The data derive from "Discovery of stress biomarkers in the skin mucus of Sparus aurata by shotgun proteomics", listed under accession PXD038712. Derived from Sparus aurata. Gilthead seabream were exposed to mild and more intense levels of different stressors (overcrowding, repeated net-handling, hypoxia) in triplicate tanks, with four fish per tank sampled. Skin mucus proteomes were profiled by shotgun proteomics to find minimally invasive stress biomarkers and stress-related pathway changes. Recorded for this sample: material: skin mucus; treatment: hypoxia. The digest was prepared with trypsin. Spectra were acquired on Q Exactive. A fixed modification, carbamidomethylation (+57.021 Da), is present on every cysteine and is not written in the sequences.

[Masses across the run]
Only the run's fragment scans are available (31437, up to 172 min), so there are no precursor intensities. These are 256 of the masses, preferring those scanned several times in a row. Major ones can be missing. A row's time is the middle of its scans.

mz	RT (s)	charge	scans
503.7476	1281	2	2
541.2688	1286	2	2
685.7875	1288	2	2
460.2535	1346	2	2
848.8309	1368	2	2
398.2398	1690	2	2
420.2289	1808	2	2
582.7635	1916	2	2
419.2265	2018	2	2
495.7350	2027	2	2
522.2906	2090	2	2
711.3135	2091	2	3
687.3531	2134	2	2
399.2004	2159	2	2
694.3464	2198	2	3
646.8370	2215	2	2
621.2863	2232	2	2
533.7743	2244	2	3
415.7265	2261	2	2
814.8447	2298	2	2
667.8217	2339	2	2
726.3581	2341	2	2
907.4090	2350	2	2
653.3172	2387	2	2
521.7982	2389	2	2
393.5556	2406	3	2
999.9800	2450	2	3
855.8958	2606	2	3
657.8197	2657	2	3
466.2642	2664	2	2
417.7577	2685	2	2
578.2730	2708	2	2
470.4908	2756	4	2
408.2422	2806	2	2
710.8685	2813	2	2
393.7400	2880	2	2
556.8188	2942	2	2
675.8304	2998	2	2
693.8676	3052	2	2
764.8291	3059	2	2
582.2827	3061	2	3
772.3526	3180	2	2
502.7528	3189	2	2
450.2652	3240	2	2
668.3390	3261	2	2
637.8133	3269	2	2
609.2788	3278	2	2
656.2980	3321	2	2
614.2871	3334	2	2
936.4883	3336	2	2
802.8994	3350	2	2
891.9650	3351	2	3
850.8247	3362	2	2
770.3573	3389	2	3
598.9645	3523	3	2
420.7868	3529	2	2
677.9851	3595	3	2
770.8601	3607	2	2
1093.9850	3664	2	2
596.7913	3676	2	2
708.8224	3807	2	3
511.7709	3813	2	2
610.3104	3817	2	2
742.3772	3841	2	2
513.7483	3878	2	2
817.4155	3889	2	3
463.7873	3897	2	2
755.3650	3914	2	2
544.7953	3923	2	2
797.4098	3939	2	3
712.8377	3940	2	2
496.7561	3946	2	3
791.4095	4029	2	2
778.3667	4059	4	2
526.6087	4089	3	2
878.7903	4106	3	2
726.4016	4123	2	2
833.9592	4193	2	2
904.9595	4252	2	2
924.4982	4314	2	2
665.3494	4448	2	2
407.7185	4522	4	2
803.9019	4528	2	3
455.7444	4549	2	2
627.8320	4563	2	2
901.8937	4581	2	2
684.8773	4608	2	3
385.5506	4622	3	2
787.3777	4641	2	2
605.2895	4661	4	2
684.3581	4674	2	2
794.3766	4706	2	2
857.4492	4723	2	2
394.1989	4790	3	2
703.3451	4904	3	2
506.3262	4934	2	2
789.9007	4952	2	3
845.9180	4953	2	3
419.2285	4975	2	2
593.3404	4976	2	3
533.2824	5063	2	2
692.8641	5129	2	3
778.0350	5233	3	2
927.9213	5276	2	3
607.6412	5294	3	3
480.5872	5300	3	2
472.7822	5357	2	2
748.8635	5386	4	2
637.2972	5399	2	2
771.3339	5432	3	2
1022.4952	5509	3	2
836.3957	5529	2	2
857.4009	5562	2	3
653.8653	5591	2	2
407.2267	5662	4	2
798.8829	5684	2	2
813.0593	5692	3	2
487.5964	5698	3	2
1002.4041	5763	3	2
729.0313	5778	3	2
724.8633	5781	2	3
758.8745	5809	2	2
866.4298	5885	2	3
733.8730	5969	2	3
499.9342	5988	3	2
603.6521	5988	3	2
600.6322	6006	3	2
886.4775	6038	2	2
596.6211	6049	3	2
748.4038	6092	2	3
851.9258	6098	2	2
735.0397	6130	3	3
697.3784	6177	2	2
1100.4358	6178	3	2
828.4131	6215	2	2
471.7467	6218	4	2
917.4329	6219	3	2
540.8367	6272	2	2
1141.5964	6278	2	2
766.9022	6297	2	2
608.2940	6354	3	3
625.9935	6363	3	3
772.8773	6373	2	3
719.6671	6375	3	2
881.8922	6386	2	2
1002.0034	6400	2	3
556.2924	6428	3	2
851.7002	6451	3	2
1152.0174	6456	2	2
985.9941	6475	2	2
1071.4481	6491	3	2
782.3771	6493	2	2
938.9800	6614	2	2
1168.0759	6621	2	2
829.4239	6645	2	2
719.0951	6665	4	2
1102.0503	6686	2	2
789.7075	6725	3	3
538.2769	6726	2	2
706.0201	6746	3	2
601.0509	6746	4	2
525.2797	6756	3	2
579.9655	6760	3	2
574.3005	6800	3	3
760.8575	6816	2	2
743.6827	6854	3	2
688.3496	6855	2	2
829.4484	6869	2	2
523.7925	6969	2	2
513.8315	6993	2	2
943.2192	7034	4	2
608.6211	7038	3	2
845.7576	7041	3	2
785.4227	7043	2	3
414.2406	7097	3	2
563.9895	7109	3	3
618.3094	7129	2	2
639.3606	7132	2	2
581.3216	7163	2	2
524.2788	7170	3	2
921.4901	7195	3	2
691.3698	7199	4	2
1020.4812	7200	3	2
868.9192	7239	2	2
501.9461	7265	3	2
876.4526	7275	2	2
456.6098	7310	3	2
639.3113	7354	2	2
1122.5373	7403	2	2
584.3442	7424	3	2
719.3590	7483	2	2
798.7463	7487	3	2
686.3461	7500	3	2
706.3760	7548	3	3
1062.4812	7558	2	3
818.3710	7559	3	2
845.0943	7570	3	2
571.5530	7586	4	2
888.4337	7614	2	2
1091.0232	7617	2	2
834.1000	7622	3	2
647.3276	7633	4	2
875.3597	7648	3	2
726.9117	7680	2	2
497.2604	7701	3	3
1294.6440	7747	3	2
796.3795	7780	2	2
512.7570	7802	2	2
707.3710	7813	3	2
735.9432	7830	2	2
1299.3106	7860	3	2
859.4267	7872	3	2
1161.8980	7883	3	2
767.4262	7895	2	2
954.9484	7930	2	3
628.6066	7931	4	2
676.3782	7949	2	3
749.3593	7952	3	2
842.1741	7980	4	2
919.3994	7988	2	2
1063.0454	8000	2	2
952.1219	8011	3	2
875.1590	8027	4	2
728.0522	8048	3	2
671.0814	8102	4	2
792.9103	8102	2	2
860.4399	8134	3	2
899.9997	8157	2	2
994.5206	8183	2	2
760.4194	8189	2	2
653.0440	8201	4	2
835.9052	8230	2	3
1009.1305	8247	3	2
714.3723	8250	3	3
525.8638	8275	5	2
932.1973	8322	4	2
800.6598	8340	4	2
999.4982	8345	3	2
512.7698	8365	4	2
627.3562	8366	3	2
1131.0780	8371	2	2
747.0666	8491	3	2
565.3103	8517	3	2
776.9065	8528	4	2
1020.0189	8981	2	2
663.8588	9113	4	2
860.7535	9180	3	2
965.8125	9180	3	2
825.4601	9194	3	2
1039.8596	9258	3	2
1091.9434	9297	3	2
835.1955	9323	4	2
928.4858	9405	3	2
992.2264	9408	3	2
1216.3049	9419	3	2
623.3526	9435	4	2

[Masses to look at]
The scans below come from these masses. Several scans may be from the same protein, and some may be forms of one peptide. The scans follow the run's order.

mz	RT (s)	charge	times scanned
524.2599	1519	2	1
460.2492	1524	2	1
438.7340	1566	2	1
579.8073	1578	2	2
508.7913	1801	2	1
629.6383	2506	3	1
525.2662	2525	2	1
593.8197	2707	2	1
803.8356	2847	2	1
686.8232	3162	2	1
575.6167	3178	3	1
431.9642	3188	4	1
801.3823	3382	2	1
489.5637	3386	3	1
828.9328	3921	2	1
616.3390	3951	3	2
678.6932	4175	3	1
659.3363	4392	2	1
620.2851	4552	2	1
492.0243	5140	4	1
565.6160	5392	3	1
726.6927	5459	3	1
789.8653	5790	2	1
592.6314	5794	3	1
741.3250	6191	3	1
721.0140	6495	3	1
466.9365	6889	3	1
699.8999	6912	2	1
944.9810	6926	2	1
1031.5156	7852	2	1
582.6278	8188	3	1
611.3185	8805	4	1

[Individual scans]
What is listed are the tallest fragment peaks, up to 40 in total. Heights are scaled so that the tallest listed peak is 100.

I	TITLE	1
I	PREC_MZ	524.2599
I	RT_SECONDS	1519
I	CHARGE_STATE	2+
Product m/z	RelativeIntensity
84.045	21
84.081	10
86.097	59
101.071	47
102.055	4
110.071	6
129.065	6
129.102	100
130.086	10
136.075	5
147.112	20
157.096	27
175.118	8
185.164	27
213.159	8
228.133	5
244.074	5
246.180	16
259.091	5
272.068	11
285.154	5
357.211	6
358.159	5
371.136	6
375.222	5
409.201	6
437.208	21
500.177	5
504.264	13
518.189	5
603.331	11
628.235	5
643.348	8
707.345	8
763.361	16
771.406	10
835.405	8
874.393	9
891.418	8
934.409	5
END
Candidates, best first:
#1 GVQCVEEVK (confidence 99%)
Annotated peaks: a2 (129.102); imm. Q (101.071); b2 (157.096); y7-18(2+) (437.208); imm. E-18 (84.045); y1 (147.112); y2 (246.180); y6 (763.361); y4 (504.264); y5 (603.331); imm. K-17 (84.081); y1-17 (130.086); y7-17 (874.393); y7 (891.418); y3-18 (357.211); int(VEE) (358.159); y3 (375.222); int(CVEE) (518.189); int(EE) (259.091); int(VQ) (228.133); b3 (285.154); imm. E (102.055)

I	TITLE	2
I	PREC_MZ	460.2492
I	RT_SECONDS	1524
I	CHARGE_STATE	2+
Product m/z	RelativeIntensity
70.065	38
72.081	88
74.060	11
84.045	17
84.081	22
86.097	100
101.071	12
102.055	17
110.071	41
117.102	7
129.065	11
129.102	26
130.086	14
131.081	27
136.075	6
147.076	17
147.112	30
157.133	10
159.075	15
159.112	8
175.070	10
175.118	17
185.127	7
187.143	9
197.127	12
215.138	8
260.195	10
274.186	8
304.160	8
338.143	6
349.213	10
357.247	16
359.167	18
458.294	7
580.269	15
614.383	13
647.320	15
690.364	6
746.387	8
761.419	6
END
Candidates, best first:
#1 SAM(ox)GVTPLK (confidence 99%)
Annotated peaks: imm. L/I (86.097); imm. V (72.081); imm. P (70.065); y1 (147.112); a2 (131.081); y1-18 (129.102); imm. K-17 (84.081); y3 (357.247); b2 (159.075); y1-17 (130.086); y6 (614.383); imm. T (74.060); y2 (260.195); y4 (458.294); y7 (761.419)

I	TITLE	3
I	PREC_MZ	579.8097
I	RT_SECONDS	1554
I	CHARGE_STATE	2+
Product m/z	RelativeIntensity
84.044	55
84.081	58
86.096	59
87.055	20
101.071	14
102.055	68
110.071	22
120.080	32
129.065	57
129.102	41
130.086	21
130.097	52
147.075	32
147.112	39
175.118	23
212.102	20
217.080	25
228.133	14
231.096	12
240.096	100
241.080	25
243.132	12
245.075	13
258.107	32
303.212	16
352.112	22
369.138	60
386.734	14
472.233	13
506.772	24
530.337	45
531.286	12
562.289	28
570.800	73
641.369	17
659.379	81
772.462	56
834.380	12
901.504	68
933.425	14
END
Candidates, best first:
#1 EQELENLRK (confidence 99%)
Annotated peaks: b2-18 (240.096); y5 (659.379); prec-18(2+) (570.800); a1 (102.055); y7 (901.504); b3-18 (369.138); imm. L/I (86.096); imm. K-17 (84.081); y6 (772.462); imm. E-18 (84.044); y4 (530.337); y1-18 (129.102); y1 (147.112); b2 (258.107); b2-17 (241.080); y8-17(2+) (506.772); y1-17 (130.086); imm. N (87.055); y5-18 (641.369); y2 (303.212); int(NL) (228.133); y6(2+) (386.734); imm. Q (101.071); int(EL) (243.132)

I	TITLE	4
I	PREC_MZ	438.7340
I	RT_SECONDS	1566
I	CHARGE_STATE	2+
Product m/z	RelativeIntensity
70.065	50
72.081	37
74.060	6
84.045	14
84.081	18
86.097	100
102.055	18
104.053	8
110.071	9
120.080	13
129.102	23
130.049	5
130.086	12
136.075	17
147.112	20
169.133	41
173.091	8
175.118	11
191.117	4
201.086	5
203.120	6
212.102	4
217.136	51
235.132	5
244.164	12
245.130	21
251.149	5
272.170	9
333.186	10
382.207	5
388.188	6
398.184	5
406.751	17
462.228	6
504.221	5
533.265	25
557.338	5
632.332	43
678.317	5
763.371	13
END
Candidates, best first:
#1 IMVAEGTR (confidence 99%)
Annotated peaks: imm. L/I (86.097); a2 (217.136); y6 (632.332); imm. V (72.081); y5 (533.265); b2 (245.130); imm. E (102.055); imm. E-18 (84.045); y7 (763.371); y1 (175.118); y3 (333.186); imm. M (104.053); int(AE-28) (173.091); imm. T (74.060); y4 (462.228); int(AE) (201.086)

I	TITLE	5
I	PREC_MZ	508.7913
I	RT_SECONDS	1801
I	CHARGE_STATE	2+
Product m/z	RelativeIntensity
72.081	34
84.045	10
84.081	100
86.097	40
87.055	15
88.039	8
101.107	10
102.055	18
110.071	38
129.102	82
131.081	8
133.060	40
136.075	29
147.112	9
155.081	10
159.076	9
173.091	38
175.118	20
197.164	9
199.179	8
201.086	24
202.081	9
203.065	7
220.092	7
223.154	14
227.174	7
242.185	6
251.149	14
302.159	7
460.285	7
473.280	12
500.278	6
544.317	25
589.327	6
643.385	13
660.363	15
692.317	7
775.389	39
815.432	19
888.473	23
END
Candidates, best first:
#1 KLDAELTAR (confidence 99%)
Annotated peaks: imm. K-17 (84.081); imm. L/I (86.097); y7 (775.389); y8 (888.473); y1 (175.118); imm. E (102.055); y6 (660.363); imm. E-18 (84.045); a1 (101.107); imm. D (88.039); y4 (460.285); b2 (242.185); y5 (589.327); prec-17(2+) (500.278)
Likely co-fragmented peptide: AEGDVAALNR, charge 2, m/z 508.26; its peaks: b2 (201.086); y4 (473.280); y5 (544.317); y6 (643.385); y8 (815.432)

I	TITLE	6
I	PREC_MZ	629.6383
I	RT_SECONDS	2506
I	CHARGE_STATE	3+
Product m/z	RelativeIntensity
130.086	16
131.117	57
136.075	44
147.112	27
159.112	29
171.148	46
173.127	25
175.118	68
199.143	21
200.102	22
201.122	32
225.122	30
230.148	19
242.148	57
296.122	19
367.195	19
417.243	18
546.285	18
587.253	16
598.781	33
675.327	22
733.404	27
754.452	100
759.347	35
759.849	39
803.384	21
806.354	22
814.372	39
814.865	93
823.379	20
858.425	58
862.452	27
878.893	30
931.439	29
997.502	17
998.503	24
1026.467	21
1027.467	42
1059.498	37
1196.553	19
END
Candidates, best first:
#1 LQQSSFHQQQEELER (confidence 99%)
Annotated peaks: y13-17(2+) (814.865); y1 (175.118); b2 (242.148); y13-18(2+) (814.372); y12(2+) iso1 (759.849); y8 (1059.498); y12(2+) (759.347); y9(2+) (598.781); y14-17(2+) (878.893); b2-17 (225.122); y7 (931.439); y5 (675.327); y6 (803.384); y13(2+) (823.379); y9 (1196.553); y3 (417.243); y4 (546.285)

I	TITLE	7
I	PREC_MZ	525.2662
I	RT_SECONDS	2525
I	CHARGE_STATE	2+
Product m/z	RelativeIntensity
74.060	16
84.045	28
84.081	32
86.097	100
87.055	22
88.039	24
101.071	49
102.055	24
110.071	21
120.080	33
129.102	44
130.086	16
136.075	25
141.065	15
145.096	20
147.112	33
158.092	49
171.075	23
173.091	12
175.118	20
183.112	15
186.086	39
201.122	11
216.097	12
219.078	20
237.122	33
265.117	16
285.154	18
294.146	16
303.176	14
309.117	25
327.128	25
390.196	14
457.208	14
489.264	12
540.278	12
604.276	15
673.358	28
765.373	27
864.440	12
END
Candidates, best first:
#1 NAVFEVNEK (confidence 99%)
Annotated peaks: a2 (158.092); y1-18 (129.102); b2 (186.086); imm. F (120.080); y1 (147.112); imm. K-17 (84.081); imm. E-18 (84.045); y6 (765.373); imm. E (102.055); a1 (87.055); b3 (285.154); y1-17 (130.086); y3 (390.196); y7 (864.440); y4 (489.264)

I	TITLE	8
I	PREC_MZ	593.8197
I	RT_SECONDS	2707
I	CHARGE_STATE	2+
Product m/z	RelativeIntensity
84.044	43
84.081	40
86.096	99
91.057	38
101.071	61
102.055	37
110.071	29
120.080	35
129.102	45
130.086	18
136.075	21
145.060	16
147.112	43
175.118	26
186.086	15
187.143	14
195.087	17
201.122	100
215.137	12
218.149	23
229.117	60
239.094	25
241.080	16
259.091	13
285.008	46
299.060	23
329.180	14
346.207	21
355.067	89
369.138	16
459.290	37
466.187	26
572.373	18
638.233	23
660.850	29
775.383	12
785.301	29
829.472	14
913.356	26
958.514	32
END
Candidates, best first:
#1 VEEEQILQAK (confidence 99%)
Annotated peaks: a2 (201.122); imm. L/I (86.096); imm. Q (101.071); b2 (229.117); y1-18 (129.102); y1 (147.112); imm. E-18 (84.044); imm. K-17 (84.081); y4 (459.290); imm. E (102.055); y8 (958.514); y2 (218.149); y3 (346.207); y5 (572.373); y1-17 (130.086); y7 (829.472); y3-17 (329.180)

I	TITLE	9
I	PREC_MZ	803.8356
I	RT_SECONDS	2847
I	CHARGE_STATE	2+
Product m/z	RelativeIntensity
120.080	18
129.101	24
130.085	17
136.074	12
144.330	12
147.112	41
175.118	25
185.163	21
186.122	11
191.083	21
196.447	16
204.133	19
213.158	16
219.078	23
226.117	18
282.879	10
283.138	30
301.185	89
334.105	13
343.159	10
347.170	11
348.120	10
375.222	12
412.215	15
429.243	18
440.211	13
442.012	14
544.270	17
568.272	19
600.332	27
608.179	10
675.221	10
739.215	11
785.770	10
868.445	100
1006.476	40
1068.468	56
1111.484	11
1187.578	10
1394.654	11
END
Candidates, best first:
#1 M(ox)ADCGGMPQVDQPGK (confidence 99%)
Annotated peaks: y8 (868.445); y3 (301.185); y1 (147.112); int(QPG) (283.138); y1-18 (129.101); b2 (219.078); a2 (191.083); y2 (204.133); int(PQVDQ) (568.272); int(PQ) (226.117); y4 (429.243); y1-17 (130.085); y5 (544.270); y4-17 (412.215); int(PQVD) (440.211); b3 (334.105); y2-18 (186.122); b7 (739.215); b6 (608.179); b7-64 (675.221); int(QVD) (343.159)

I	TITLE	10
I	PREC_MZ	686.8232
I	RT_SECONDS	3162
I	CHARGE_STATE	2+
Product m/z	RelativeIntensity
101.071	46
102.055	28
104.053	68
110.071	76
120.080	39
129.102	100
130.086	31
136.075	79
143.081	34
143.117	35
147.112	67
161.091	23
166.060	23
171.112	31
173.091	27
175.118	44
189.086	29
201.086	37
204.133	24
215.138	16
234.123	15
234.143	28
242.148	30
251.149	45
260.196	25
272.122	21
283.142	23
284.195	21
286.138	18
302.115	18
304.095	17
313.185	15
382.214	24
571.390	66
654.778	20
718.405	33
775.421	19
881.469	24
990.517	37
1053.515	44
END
Candidates, best first:
#1 STMGDYSGQSVIK (confidence 99%)
Annotated peaks: y1-18 (129.102); imm. Y (136.075); imm. M (104.053); y1 (147.112); imm. Q (101.071); y10 (1053.515); y7 (718.405); y1-17 (130.086); b2 (189.086); y2 (260.196); y8 (881.469); a2 (161.091); b3-18 (302.115); int(MGD) (304.095)

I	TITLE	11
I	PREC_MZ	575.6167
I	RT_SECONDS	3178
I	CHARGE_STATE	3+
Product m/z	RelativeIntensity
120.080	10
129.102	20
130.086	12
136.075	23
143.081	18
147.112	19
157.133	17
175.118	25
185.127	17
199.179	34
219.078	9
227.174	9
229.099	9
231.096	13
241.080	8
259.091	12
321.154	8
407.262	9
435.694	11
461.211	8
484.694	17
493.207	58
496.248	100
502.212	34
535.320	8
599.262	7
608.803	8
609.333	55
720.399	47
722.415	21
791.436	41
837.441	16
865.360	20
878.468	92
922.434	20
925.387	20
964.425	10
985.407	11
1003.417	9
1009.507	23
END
Candidates, best first:
#1 EEIHHNQDLIGTYR (confidence 99%)
Annotated peaks: y4 (496.248); b8-18(2+) (493.207); y5 (609.333); int(LI-28) (199.179); b8(2+) (502.212); y1 (175.118); imm. Y (136.075); y6 (722.415); y7 (837.441); a2 (231.096); b2 (259.091); b8-18 (985.407); b7-18(2+) (435.694); int(LI) (227.174); b8 (1003.417); y2-17 (321.154); y10(2+) (608.803); b2-18 (241.080)

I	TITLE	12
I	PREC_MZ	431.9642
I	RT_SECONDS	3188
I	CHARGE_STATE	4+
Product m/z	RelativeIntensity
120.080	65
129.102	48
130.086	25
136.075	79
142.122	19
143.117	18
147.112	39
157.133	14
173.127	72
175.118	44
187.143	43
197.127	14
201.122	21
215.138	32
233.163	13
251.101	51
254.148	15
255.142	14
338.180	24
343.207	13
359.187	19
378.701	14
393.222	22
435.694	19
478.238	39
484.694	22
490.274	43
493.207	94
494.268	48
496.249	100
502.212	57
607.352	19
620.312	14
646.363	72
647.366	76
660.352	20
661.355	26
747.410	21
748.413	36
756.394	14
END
Same neutral mass as scan 11, at another charge and at about the same time. Shared peaks include scan 11's b8(2+), y1 and y4.
Candidates, best first:
#1 EEIHHNQDLIGTYR (confidence 90%)
Annotated peaks: y4 (496.249); b8-18(2+) (493.207); imm. Y (136.075); b8(2+) (502.212); y1 (175.118); y4-18 (478.238); y2 (338.180); b7-18(2+) (435.694)

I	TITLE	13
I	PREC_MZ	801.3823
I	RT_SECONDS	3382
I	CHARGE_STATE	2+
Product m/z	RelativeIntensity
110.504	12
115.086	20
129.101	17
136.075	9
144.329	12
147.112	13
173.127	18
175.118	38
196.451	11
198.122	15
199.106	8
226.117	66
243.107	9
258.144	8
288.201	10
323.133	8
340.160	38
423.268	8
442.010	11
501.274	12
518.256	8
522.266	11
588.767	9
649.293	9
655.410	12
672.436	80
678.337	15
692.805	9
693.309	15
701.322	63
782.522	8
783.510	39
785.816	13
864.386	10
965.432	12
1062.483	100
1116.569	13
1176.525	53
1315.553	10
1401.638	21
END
Candidates, best first:
#1 SLPQNPTSQMEVDR (confidence 99%)
Annotated peaks: y9 (1062.483); int(PQ) (226.117); y12(2+) (701.322); y10 (1176.525); y1 (175.118); int(PQN) (340.160); y12 (1401.638); a2 (173.127); int(PQ-28) (198.122); y8 (965.432); b5-18 (522.266); y7 (864.386); y10(2+) (588.767); y5 (649.293); int(QN) (243.107); y12-17(2+) (692.805); y4 (518.256); int(PT) (199.106)

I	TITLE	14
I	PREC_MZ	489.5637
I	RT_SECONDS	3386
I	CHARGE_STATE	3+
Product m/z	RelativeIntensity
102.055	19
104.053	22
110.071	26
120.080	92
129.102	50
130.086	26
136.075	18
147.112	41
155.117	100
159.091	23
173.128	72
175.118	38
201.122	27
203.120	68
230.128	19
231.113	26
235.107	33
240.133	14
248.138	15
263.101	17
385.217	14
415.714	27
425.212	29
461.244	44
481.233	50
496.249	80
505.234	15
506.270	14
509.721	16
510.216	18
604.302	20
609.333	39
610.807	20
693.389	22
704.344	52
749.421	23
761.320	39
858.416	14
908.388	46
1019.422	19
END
Candidates, best first:
#1 VMSLQFSECHTK (confidence 90%)
Annotated peaks: imm. F (120.080); a2 (203.120); y1-18 (129.102); y7 (908.388); y1 (147.112); y6 (761.320); imm. H (110.071); b2 (231.113); y1-17 (130.086); imm. M (104.053); imm. E (102.055); y8-17 (1019.422); y8-17(2+) (510.216); y8-18(2+) (509.721); y3 (385.217)

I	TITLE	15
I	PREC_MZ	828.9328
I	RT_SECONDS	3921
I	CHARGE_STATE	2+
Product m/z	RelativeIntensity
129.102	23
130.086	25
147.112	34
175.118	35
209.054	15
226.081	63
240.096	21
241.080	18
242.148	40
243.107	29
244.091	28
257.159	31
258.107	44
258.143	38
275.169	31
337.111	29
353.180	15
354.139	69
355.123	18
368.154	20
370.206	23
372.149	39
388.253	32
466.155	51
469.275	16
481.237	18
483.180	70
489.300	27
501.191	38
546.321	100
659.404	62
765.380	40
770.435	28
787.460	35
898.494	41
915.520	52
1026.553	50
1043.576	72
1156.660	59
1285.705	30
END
Candidates, best first:
#1 ENQELQQQLGTLQK (confidence 99%)
Annotated peaks: y5 (546.321); y9 (1043.576); b4-18 (483.180); b3-18 (354.139); b2-18 (226.081); y6 (659.404); y10 (1156.660); y8 (915.520); y9-17 (1026.553); int(QE) (258.107); y8-17 (898.494); int(LQ) (242.148); b3 (372.149); b4 (501.191); y2-17 (258.143); y7 (787.460); y1 (147.112); y3 (388.253); y2-18 (257.159); y2 (275.169); y11 (1285.705); int(NQ) (243.107); y7-17 (770.435); b2 (244.091); y4 (489.300); y1-17 (130.086); int(LQQ) (370.206); y1-18 (129.102); int(QE-18) (240.096); b3-17 (355.123)

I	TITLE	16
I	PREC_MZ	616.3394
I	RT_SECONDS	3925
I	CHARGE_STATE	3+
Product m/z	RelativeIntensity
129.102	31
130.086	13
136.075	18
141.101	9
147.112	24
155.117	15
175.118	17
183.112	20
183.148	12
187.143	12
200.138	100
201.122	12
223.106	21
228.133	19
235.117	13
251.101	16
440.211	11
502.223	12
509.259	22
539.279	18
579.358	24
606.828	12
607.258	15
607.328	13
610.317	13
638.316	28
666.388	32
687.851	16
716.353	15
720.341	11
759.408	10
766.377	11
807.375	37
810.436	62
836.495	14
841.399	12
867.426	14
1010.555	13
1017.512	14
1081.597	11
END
Candidates, best first:
#1 NLPPSGTVASSGISPHVVK (confidence 90%)
Annotated peaks: a2 (200.138); y17(2+) (810.436); y6 (666.388); y1-18 (129.102); y5 (579.358); y1 (147.112); b2 (228.133); int(PPSGTV) (539.279); y8 (836.495); y1-17 (130.086); y10 (1010.555); int(PPSGT) (440.211); y11 (1081.597)

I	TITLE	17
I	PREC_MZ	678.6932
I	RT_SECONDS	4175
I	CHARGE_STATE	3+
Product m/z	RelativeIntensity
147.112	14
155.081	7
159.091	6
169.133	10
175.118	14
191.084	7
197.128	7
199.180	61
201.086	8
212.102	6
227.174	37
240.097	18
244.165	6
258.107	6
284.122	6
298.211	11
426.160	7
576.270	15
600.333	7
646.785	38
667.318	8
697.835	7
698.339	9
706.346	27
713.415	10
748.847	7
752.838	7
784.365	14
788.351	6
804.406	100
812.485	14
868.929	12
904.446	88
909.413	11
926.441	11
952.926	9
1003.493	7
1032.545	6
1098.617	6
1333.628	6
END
Candidates, best first:
#1 LIAEPVPGIRAEPDESNAR (confidence 90%)
Annotated peaks: y15(2+) (804.406); y17(2+) (904.446); a2 (199.180); b2 (227.174); y13(2+) (706.346); y5 (576.270); y1 (175.118); y16(2+) (868.929); b3 (298.211); int(PV-28) (169.133); y13-17(2+) iso1 (698.339); int(AE) (201.086); int(PV) (197.128); int(PG) (155.081); y13-17(2+) (697.835); y7 (788.351)

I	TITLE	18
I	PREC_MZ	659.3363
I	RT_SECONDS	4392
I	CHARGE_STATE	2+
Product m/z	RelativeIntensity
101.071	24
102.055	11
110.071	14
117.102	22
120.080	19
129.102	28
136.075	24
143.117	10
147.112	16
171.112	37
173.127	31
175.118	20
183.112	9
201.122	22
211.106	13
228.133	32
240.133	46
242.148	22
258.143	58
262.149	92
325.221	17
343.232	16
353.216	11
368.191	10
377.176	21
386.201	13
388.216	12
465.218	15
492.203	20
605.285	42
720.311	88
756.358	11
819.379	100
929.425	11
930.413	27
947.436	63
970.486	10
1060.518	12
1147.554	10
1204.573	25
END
Candidates, best first:
#1 IGSLQVDIDDSR (confidence 99%)
Annotated peaks: y7 (819.379); y2 (262.149); y6 (720.311); y8 (947.436); b3 (258.143); b3-18 (240.133); y5 (605.285); b2 (171.112); int(QV) (228.133); int(SL-28) (173.127); y8-17 (930.413); y11 (1204.573); imm. Q (101.071); int(LQ) (242.148); int(SL) (201.122); y3 (377.176); y4 (492.203); y1 (175.118); y8-18(2+) (465.218); int(GSLQ) (386.201); y9 (1060.518); b4-18 (353.216); y8-18 (929.425); y10 (1147.554); a2 (143.117); int(SL-18) (183.112)

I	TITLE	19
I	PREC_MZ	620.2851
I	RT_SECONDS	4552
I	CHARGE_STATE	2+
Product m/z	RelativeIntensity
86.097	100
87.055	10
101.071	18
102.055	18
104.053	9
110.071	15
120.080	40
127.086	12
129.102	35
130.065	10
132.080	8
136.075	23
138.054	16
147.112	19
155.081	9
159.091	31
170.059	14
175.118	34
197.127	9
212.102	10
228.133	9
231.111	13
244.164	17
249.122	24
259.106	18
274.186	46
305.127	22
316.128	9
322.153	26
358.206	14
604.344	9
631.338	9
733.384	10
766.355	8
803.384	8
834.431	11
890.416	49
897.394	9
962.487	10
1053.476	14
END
Candidates, best first:
#1 WYSGDELDVR (confidence 99%)
Annotated peaks: imm. L/I (86.097); y8 (890.416); y2 (274.186); y1 (175.118); imm. W (159.091); a2 (322.153); imm. Y (136.075); imm. E (102.055); y9 (1053.476); y5 (631.338); y7 (803.384)

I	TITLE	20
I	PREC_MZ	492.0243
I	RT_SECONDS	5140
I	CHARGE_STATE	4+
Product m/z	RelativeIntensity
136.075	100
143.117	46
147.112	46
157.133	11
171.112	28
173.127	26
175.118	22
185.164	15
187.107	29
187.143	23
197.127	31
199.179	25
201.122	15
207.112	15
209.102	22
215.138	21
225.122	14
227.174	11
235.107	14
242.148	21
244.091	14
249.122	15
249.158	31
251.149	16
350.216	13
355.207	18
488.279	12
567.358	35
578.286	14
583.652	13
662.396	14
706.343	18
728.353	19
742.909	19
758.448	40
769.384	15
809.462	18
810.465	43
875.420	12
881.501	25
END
Candidates, best first:
#1 IQLDVREDTNTIVLHAK (confidence 35%)
Annotated peaks: y1 (147.112); y5 (567.358); b2 (242.148); y3 (355.207); y2-17 (201.122); b2-17 (225.122)

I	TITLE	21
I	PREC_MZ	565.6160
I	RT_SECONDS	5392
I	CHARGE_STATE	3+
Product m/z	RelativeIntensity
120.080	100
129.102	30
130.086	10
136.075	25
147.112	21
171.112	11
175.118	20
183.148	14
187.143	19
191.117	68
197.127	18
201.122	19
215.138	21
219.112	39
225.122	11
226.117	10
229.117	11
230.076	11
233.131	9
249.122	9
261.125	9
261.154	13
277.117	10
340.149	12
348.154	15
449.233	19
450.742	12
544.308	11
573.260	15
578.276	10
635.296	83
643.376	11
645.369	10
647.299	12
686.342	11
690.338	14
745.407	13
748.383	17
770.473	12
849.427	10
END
Candidates, best first:
#1 AFELDAPTTIGESTNK picked at isotope +1 (confidence 99%)
Annotated peaks: imm. F (120.080); y6 (635.296); a2 (191.117); b2 (219.112); y1-18 (129.102); int(TI) (215.138); y1 (147.112); int(LD-28) (201.122); int(TI-28) (187.143); y4 (449.233); int(TI-18) (197.127); y7 (748.383); b3 (348.154); y2 (261.154); b6 (647.299); int(LD) (229.117); int(IG) (171.112); y4(2+) (225.122); int(FE) (277.117); y8 (849.427); y1-17 (130.086); y5 (578.276); int(FE-28) (249.122)

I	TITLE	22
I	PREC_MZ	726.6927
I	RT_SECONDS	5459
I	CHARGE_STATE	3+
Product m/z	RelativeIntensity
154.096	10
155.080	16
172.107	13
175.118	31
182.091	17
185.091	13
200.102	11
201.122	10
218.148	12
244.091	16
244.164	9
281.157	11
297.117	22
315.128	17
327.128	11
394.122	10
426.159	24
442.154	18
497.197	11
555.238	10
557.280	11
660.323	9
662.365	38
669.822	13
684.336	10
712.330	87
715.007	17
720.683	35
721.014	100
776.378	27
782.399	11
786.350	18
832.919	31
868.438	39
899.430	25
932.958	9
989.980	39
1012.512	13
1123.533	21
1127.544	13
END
Candidates, best first:
#1 QANEALKPLETFCDETRR (confidence 90%)
Annotated peaks: prec-17(3+) (721.014); y11(2+) (712.330); y14(2+) (868.438); y16(2+) (989.980); prec-18(3+) (720.683); y13(2+) (832.919); y1 (175.118); y12(2+) (776.378); b4-17 (426.159); b3-17 (297.117); int(ANE) (315.128); b2-18 (182.091); int(NE) (244.091); a2 (172.107); b5-17 (497.197); y4(2+) (281.157); b2 (200.102); y16(3+) (660.323); y15(2+) (932.958)

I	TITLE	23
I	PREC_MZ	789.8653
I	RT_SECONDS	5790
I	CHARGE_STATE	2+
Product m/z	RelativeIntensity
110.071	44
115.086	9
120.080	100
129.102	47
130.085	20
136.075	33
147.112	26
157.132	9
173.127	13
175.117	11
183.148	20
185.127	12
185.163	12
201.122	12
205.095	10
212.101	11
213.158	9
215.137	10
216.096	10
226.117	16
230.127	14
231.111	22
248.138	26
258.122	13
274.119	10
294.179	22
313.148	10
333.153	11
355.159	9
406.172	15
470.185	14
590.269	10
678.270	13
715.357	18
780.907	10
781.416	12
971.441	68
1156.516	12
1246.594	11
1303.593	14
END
Candidates, best first:
#1 QFFGQPNTSYDFK (confidence 90%)
Annotated peaks: imm. F (120.080); y8 (971.441); y1-18 (129.102); imm. Y (136.075); y1 (147.112); a2 (248.138); y2 (294.179); y1-17 (130.085); int(QP) (226.117); b3-17 (406.172); y11 (1303.593); int(PNTSYD) (678.270); b2-18 (258.122); y10 (1156.516); int(FGQ) (333.153); int(PN) (212.101); int(PNT) (313.148); int(NT) (216.096); int(FG) (205.095); b5-18 (590.269)

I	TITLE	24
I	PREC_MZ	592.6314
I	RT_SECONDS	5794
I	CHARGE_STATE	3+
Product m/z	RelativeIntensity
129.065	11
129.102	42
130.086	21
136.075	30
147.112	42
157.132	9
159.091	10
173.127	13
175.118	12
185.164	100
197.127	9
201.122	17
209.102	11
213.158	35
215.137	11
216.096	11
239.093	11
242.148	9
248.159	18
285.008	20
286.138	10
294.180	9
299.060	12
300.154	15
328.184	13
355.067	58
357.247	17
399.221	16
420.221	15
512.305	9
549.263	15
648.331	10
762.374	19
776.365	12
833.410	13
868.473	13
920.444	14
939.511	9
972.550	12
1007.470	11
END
Candidates, best first:
#1 LVDALQESSANVESWK (confidence 99%)
Annotated peaks: a2 (185.164); y1 (147.112); y1-18 (129.102); b2 (213.158); y1-17 (130.086); y6 (762.374); b4 (399.221); y4 (549.263); int(DAL) (300.154); y3 (420.221); y8 (920.444); y7 (833.410); b3 (328.184); y9 (1007.470); y5 (648.331); int(VDA) (286.138); imm. W (159.091); int(LQ) (242.148); b5 (512.305)

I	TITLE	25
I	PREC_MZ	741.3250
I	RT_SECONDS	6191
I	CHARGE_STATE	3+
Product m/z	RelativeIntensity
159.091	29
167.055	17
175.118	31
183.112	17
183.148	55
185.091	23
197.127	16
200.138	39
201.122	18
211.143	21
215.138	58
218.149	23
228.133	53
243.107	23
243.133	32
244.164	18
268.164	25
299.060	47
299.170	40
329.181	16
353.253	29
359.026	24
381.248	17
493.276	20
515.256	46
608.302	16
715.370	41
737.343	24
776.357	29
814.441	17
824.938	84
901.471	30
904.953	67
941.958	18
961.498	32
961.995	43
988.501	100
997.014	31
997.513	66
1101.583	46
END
Candidates, best first:
#1 IEWM(ox)ESHQDAELEDFQAK (confidence 90%)
Annotated peaks: a2 (215.138); y2-18 (200.138); b2 (243.133); imm. W (159.091); y6 (737.343); y2 (218.149); y4 (493.276); y2-17 (201.122); y3-17 (329.181); y5 (608.302)

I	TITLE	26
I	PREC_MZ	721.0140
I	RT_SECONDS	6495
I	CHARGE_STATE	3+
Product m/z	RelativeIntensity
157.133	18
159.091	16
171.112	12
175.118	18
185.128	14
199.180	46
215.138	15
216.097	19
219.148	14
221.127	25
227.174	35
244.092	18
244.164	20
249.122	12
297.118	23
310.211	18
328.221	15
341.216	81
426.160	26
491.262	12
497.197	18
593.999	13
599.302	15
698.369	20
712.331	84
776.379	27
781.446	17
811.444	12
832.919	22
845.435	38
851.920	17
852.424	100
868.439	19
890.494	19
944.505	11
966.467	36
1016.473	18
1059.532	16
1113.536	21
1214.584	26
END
Against scan 22, this peptide measures about 17.04 Da lighter. The peaks in common include that scan's y1, y11(2+), y12(2+), y13(2+) and y14(2+).
Candidates, best first:
#1 (pyro)-QANEALKPLETFCDETRR (confidence 90%)
Annotated peaks: y11(2+) (712.331); y12(2+) (776.379); b4 (426.160); b3 (297.118); y13(2+) (832.919); y14(2+) (868.439); b5 (497.197); y1 (175.118); b10-18 (1059.532)
Likely co-fragmented peptide: ALESGQCGGAGLDVFVEEPPK, charge 3, m/z 720.68; its peaks: b2 (185.128); y2 (244.164); y3 (341.216); y5 (599.302); y6 (698.369); y7 (845.435); y8 (944.505)

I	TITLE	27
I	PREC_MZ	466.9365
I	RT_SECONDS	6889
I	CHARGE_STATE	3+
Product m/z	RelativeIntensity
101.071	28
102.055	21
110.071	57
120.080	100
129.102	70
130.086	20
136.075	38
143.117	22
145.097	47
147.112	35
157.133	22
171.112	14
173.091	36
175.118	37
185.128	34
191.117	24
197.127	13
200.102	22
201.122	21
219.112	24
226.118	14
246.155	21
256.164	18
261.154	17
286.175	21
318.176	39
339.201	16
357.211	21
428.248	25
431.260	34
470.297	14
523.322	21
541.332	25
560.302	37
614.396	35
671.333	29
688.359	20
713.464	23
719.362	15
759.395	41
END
Candidates, best first:
#1 TALALAVAQELGNK (confidence 99%)
Annotated peaks: y1-18 (129.102); a2 (145.097); y7 (759.395); y3 (318.176); y5 (560.302); b2 (173.091); y1 (147.112); int(AL) (185.128); y4 (431.260); y6-17 (671.333); imm. Q (101.071); b6 (541.332); int(AV-28) (143.117); int(AL-28) (157.133); int(AQ) (200.102); b6-18 (523.322); b4 (357.211); imm. E (102.055); b3 (286.175); y1-17 (130.086); y6 (688.359); int(ALA) (256.164); y2 (261.154); b4-18 (339.201); b5 (470.297); int(AV) (171.112)

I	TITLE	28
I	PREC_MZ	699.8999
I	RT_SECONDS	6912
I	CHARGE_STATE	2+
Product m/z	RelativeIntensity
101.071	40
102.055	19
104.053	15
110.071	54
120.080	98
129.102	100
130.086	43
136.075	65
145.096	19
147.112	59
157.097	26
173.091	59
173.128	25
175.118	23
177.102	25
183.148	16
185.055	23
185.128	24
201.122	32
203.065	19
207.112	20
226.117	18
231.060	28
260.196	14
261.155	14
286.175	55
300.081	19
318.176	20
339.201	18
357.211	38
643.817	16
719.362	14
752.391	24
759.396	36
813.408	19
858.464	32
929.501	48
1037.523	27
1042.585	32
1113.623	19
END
Same neutral mass as scan 27, at another charge and at about the same time. Recurring here: that scan's b2, b3, b4, y1, y2, y3 and y7.
Candidates, best first:
#1 TALALAVAQELGNK (confidence 99%)
Annotated peaks: y1-18 (129.102); y1 (147.112); b2 (173.091); b3 (286.175); y9 (929.501); y1-17 (130.086); imm. Q (101.071); b4 (357.211); y7 (759.396); y8 (858.464); y10 (1042.585); y3 (318.176); imm. E (102.055); y11 (1113.623); a2 (145.096); b4-18 (339.201); y2 (261.155)

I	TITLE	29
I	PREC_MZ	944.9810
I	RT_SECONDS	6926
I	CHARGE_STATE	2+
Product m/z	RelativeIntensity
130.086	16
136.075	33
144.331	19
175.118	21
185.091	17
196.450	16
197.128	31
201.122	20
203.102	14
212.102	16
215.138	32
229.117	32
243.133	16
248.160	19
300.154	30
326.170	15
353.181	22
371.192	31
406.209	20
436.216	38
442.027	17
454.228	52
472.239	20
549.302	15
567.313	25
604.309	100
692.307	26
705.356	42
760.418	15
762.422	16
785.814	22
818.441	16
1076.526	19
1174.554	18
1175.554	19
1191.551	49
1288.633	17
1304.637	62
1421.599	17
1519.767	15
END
Candidates, best first:
#1 EIQTILDEEITPTMQK (confidence 99%)
Annotated peaks: y5 (604.309); y11 (1304.637); b4-18 (454.228); y10 (1191.551); y6 (705.356); int(LD) (229.117); a2 (215.138); b3 (371.192); int(TPT) (300.154); b5-18 (567.313); b3-18 (353.181); int(LD-28) (201.122); b4 (472.239); y3 (406.209); y9 (1076.526); y7 (818.441); y1-17 (130.086); b2 (243.133)

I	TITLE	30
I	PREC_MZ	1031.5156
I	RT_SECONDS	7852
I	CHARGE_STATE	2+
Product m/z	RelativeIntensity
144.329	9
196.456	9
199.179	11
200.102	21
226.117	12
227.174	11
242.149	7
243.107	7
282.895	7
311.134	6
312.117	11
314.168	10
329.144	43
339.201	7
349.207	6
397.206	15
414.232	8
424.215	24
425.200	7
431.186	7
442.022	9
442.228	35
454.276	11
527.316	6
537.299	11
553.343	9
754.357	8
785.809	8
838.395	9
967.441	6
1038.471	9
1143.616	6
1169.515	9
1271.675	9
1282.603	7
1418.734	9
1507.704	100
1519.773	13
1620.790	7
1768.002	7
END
Candidates, best first:
#1 QAEIIPQLMAECESITTK (confidence 99%)
Annotated peaks: y13 (1507.704); b3 (329.144); b4 (442.228); b4-18 (424.215); b2 (200.102); int(PQ) (226.117); int(II-28) (199.179); b3-17 (312.117); int(II) (227.174); b5-18 (537.299); int(AEI) (314.168); y10 (1169.515); y7 (838.395); y9 (1038.471); a4 (414.232); y13(2+) (754.357); b4-17 (425.200); int(QL) (242.149); y14 (1620.790); int(IPQ) (339.201); y11 (1282.603); b3-18 (311.134); y3 (349.207); y8 (967.441)

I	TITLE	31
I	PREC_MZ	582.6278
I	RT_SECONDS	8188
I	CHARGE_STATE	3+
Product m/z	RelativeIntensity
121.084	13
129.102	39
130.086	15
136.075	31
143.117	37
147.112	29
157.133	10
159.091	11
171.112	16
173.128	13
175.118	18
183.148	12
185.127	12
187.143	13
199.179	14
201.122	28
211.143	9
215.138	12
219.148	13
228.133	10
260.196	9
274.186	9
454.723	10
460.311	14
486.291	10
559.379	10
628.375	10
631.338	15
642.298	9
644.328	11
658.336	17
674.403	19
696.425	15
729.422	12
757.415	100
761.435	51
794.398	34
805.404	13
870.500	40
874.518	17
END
Candidates, best first:
#1 KISAEEFFGDLNTFK (confidence 90%)
Annotated peaks: y1-18 (129.102); y7 (794.398); y1 (147.112); b6 (658.336); y1-17 (130.086); b7 (805.404)

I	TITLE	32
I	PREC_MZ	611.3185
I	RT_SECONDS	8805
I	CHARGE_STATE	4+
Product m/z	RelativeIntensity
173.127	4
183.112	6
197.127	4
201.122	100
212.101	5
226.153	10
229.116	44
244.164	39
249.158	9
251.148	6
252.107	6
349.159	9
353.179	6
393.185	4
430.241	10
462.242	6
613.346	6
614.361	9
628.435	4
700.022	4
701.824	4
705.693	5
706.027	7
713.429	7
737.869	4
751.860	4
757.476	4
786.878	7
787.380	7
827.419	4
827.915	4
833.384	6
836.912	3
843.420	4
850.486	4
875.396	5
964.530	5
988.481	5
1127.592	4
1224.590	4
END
Candidates, best first:
#1 DLVPNHLSYYLYNHVAIWPK (confidence 99%)
Annotated peaks: a2 (201.122); b2 (229.116); y2 (244.164); y2-18 (226.153); y3 (430.241); y5 (614.361); int(PNH) (349.159); y6 (713.429); y17(3+) iso1 (706.027); int(NH) (252.107); int(HL) (251.148); int(PNHL) (462.242); int(PN) (212.101); y8 (964.530); y17(3+) (705.693); y13(2+) iso1 (827.915); y9 (1127.592); int(VP) (197.127); y13(2+) (827.419); y7 (850.486)

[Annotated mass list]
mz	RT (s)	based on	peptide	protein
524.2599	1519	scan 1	GVQCVEEVK	BCCIP
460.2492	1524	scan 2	SAM(ox)GVTPLK	ERAP1
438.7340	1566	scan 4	IMVAEGTR	DLAT
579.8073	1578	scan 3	EQELENLRK	HOMER2
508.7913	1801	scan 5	KLDAELTAR	DIAPH1
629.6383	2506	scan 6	LQQSSFHQQQEELER	SMC2
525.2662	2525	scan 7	NAVFEVNEK	DIAPH1
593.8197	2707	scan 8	VEEEQILQAK	SMC2
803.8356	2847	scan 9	M(ox)ADCGGMPQVDQPGK	NDRG1
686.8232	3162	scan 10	STMGDYSGQSVIK	UACA
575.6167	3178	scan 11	EEIHHNQDLIGTYR	NDRG1
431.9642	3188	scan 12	EEIHHNQDLIGTYR	NDRG1
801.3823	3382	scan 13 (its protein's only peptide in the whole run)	SLPQNPTSQMEVDR	MARVELD2 (rests on one peptide)
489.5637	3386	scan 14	VMSLQFSECHTK	G3BP2
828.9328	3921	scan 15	ENQELQQQLGTLQK	a variant or close relative of DIAPH1
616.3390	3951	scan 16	NLPPSGTVASSGISPHVVK	G3BP2
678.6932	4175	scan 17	LIAEPVPGIRAEPDESNAR	UBE2N
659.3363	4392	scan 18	IGSLQVDIDDSR	HOMER2
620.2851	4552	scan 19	WYSGDELDVR	ERAP1
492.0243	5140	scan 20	IQLDVREDTNTIVLHAK (only a guess)	ERAP1, if the peptide is right
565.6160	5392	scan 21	AFELDAPTTIGESTNK picked at isotope +1	LARS1
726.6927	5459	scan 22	QANEALKPLETFCDETRR	LARS1
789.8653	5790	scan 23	QFFGQPNTSYDFK	SMC2
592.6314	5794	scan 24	LVDALQESSANVESWK	HOMER2
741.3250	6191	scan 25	IEWM(ox)ESHQDAELEDFQAK	HSPA5
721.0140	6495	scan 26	(pyro)-QANEALKPLETFCDETRR	LARS1
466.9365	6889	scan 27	TALALAVAQELGNK	RUVBL1
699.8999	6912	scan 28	TALALAVAQELGNK	RUVBL1
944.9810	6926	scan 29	EIQTILDEEITPTMQK	SMC2
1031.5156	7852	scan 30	QAEIIPQLMAECESITTK	HOMER2
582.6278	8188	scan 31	KISAEEFFGDLNTFK	DIAPH1
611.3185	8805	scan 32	DLVPNHLSYYLYNHVAIWPK	LARS1

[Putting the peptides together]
- Scans 2 and 19: 2 peptides of Aminopeptidase (ERAP1, A0A671WWM2). These scans cover residues 503-512 and 797-805 of its 940 residues. Scan 20 may belong here too.
- Scans 3, 18, 24 and 30: 4 peptides of Homer scaffold protein 2 (HOMER2, A0A671Y710). These scans cover residues 209-224, 276-302 and 317-328 of its 366 residues.
- Scans 5, 7, 15 and 31: 4 peptides of Diaphanous related formin 1 (DIAPH1, A0A671UCZ0) or of its close relatives.
- Scans 6, 8, 23 and 29: 4 peptides of Structural maintenance of chromosomes protein (SMC2, A0A671YH47). These scans cover residues 194-209, 723-747 and 946-958 of its 1200 residues.
- Scans 9, 11 and 12: 2 peptides of N-myc downstream regulated 1a (NDRG1, A0A671YEM3). These scans cover residues 196-209 and 283-297 of its 397 residues.
- Scans 14 and 16: 2 peptides of G3BP stress granule assembly factor 2b (G3BP2, A0A671WR87). These scans cover residues 65-76 and 254-272 of its 508 residues.
- Scans 21, 22, 26 and 32: 3 peptides of Leucine--tRNA ligase, cytoplasmic (LARS1, A0A671UWT6). These scans cover residues 29-44, 552-569 and 686-705 of its 1186 residues.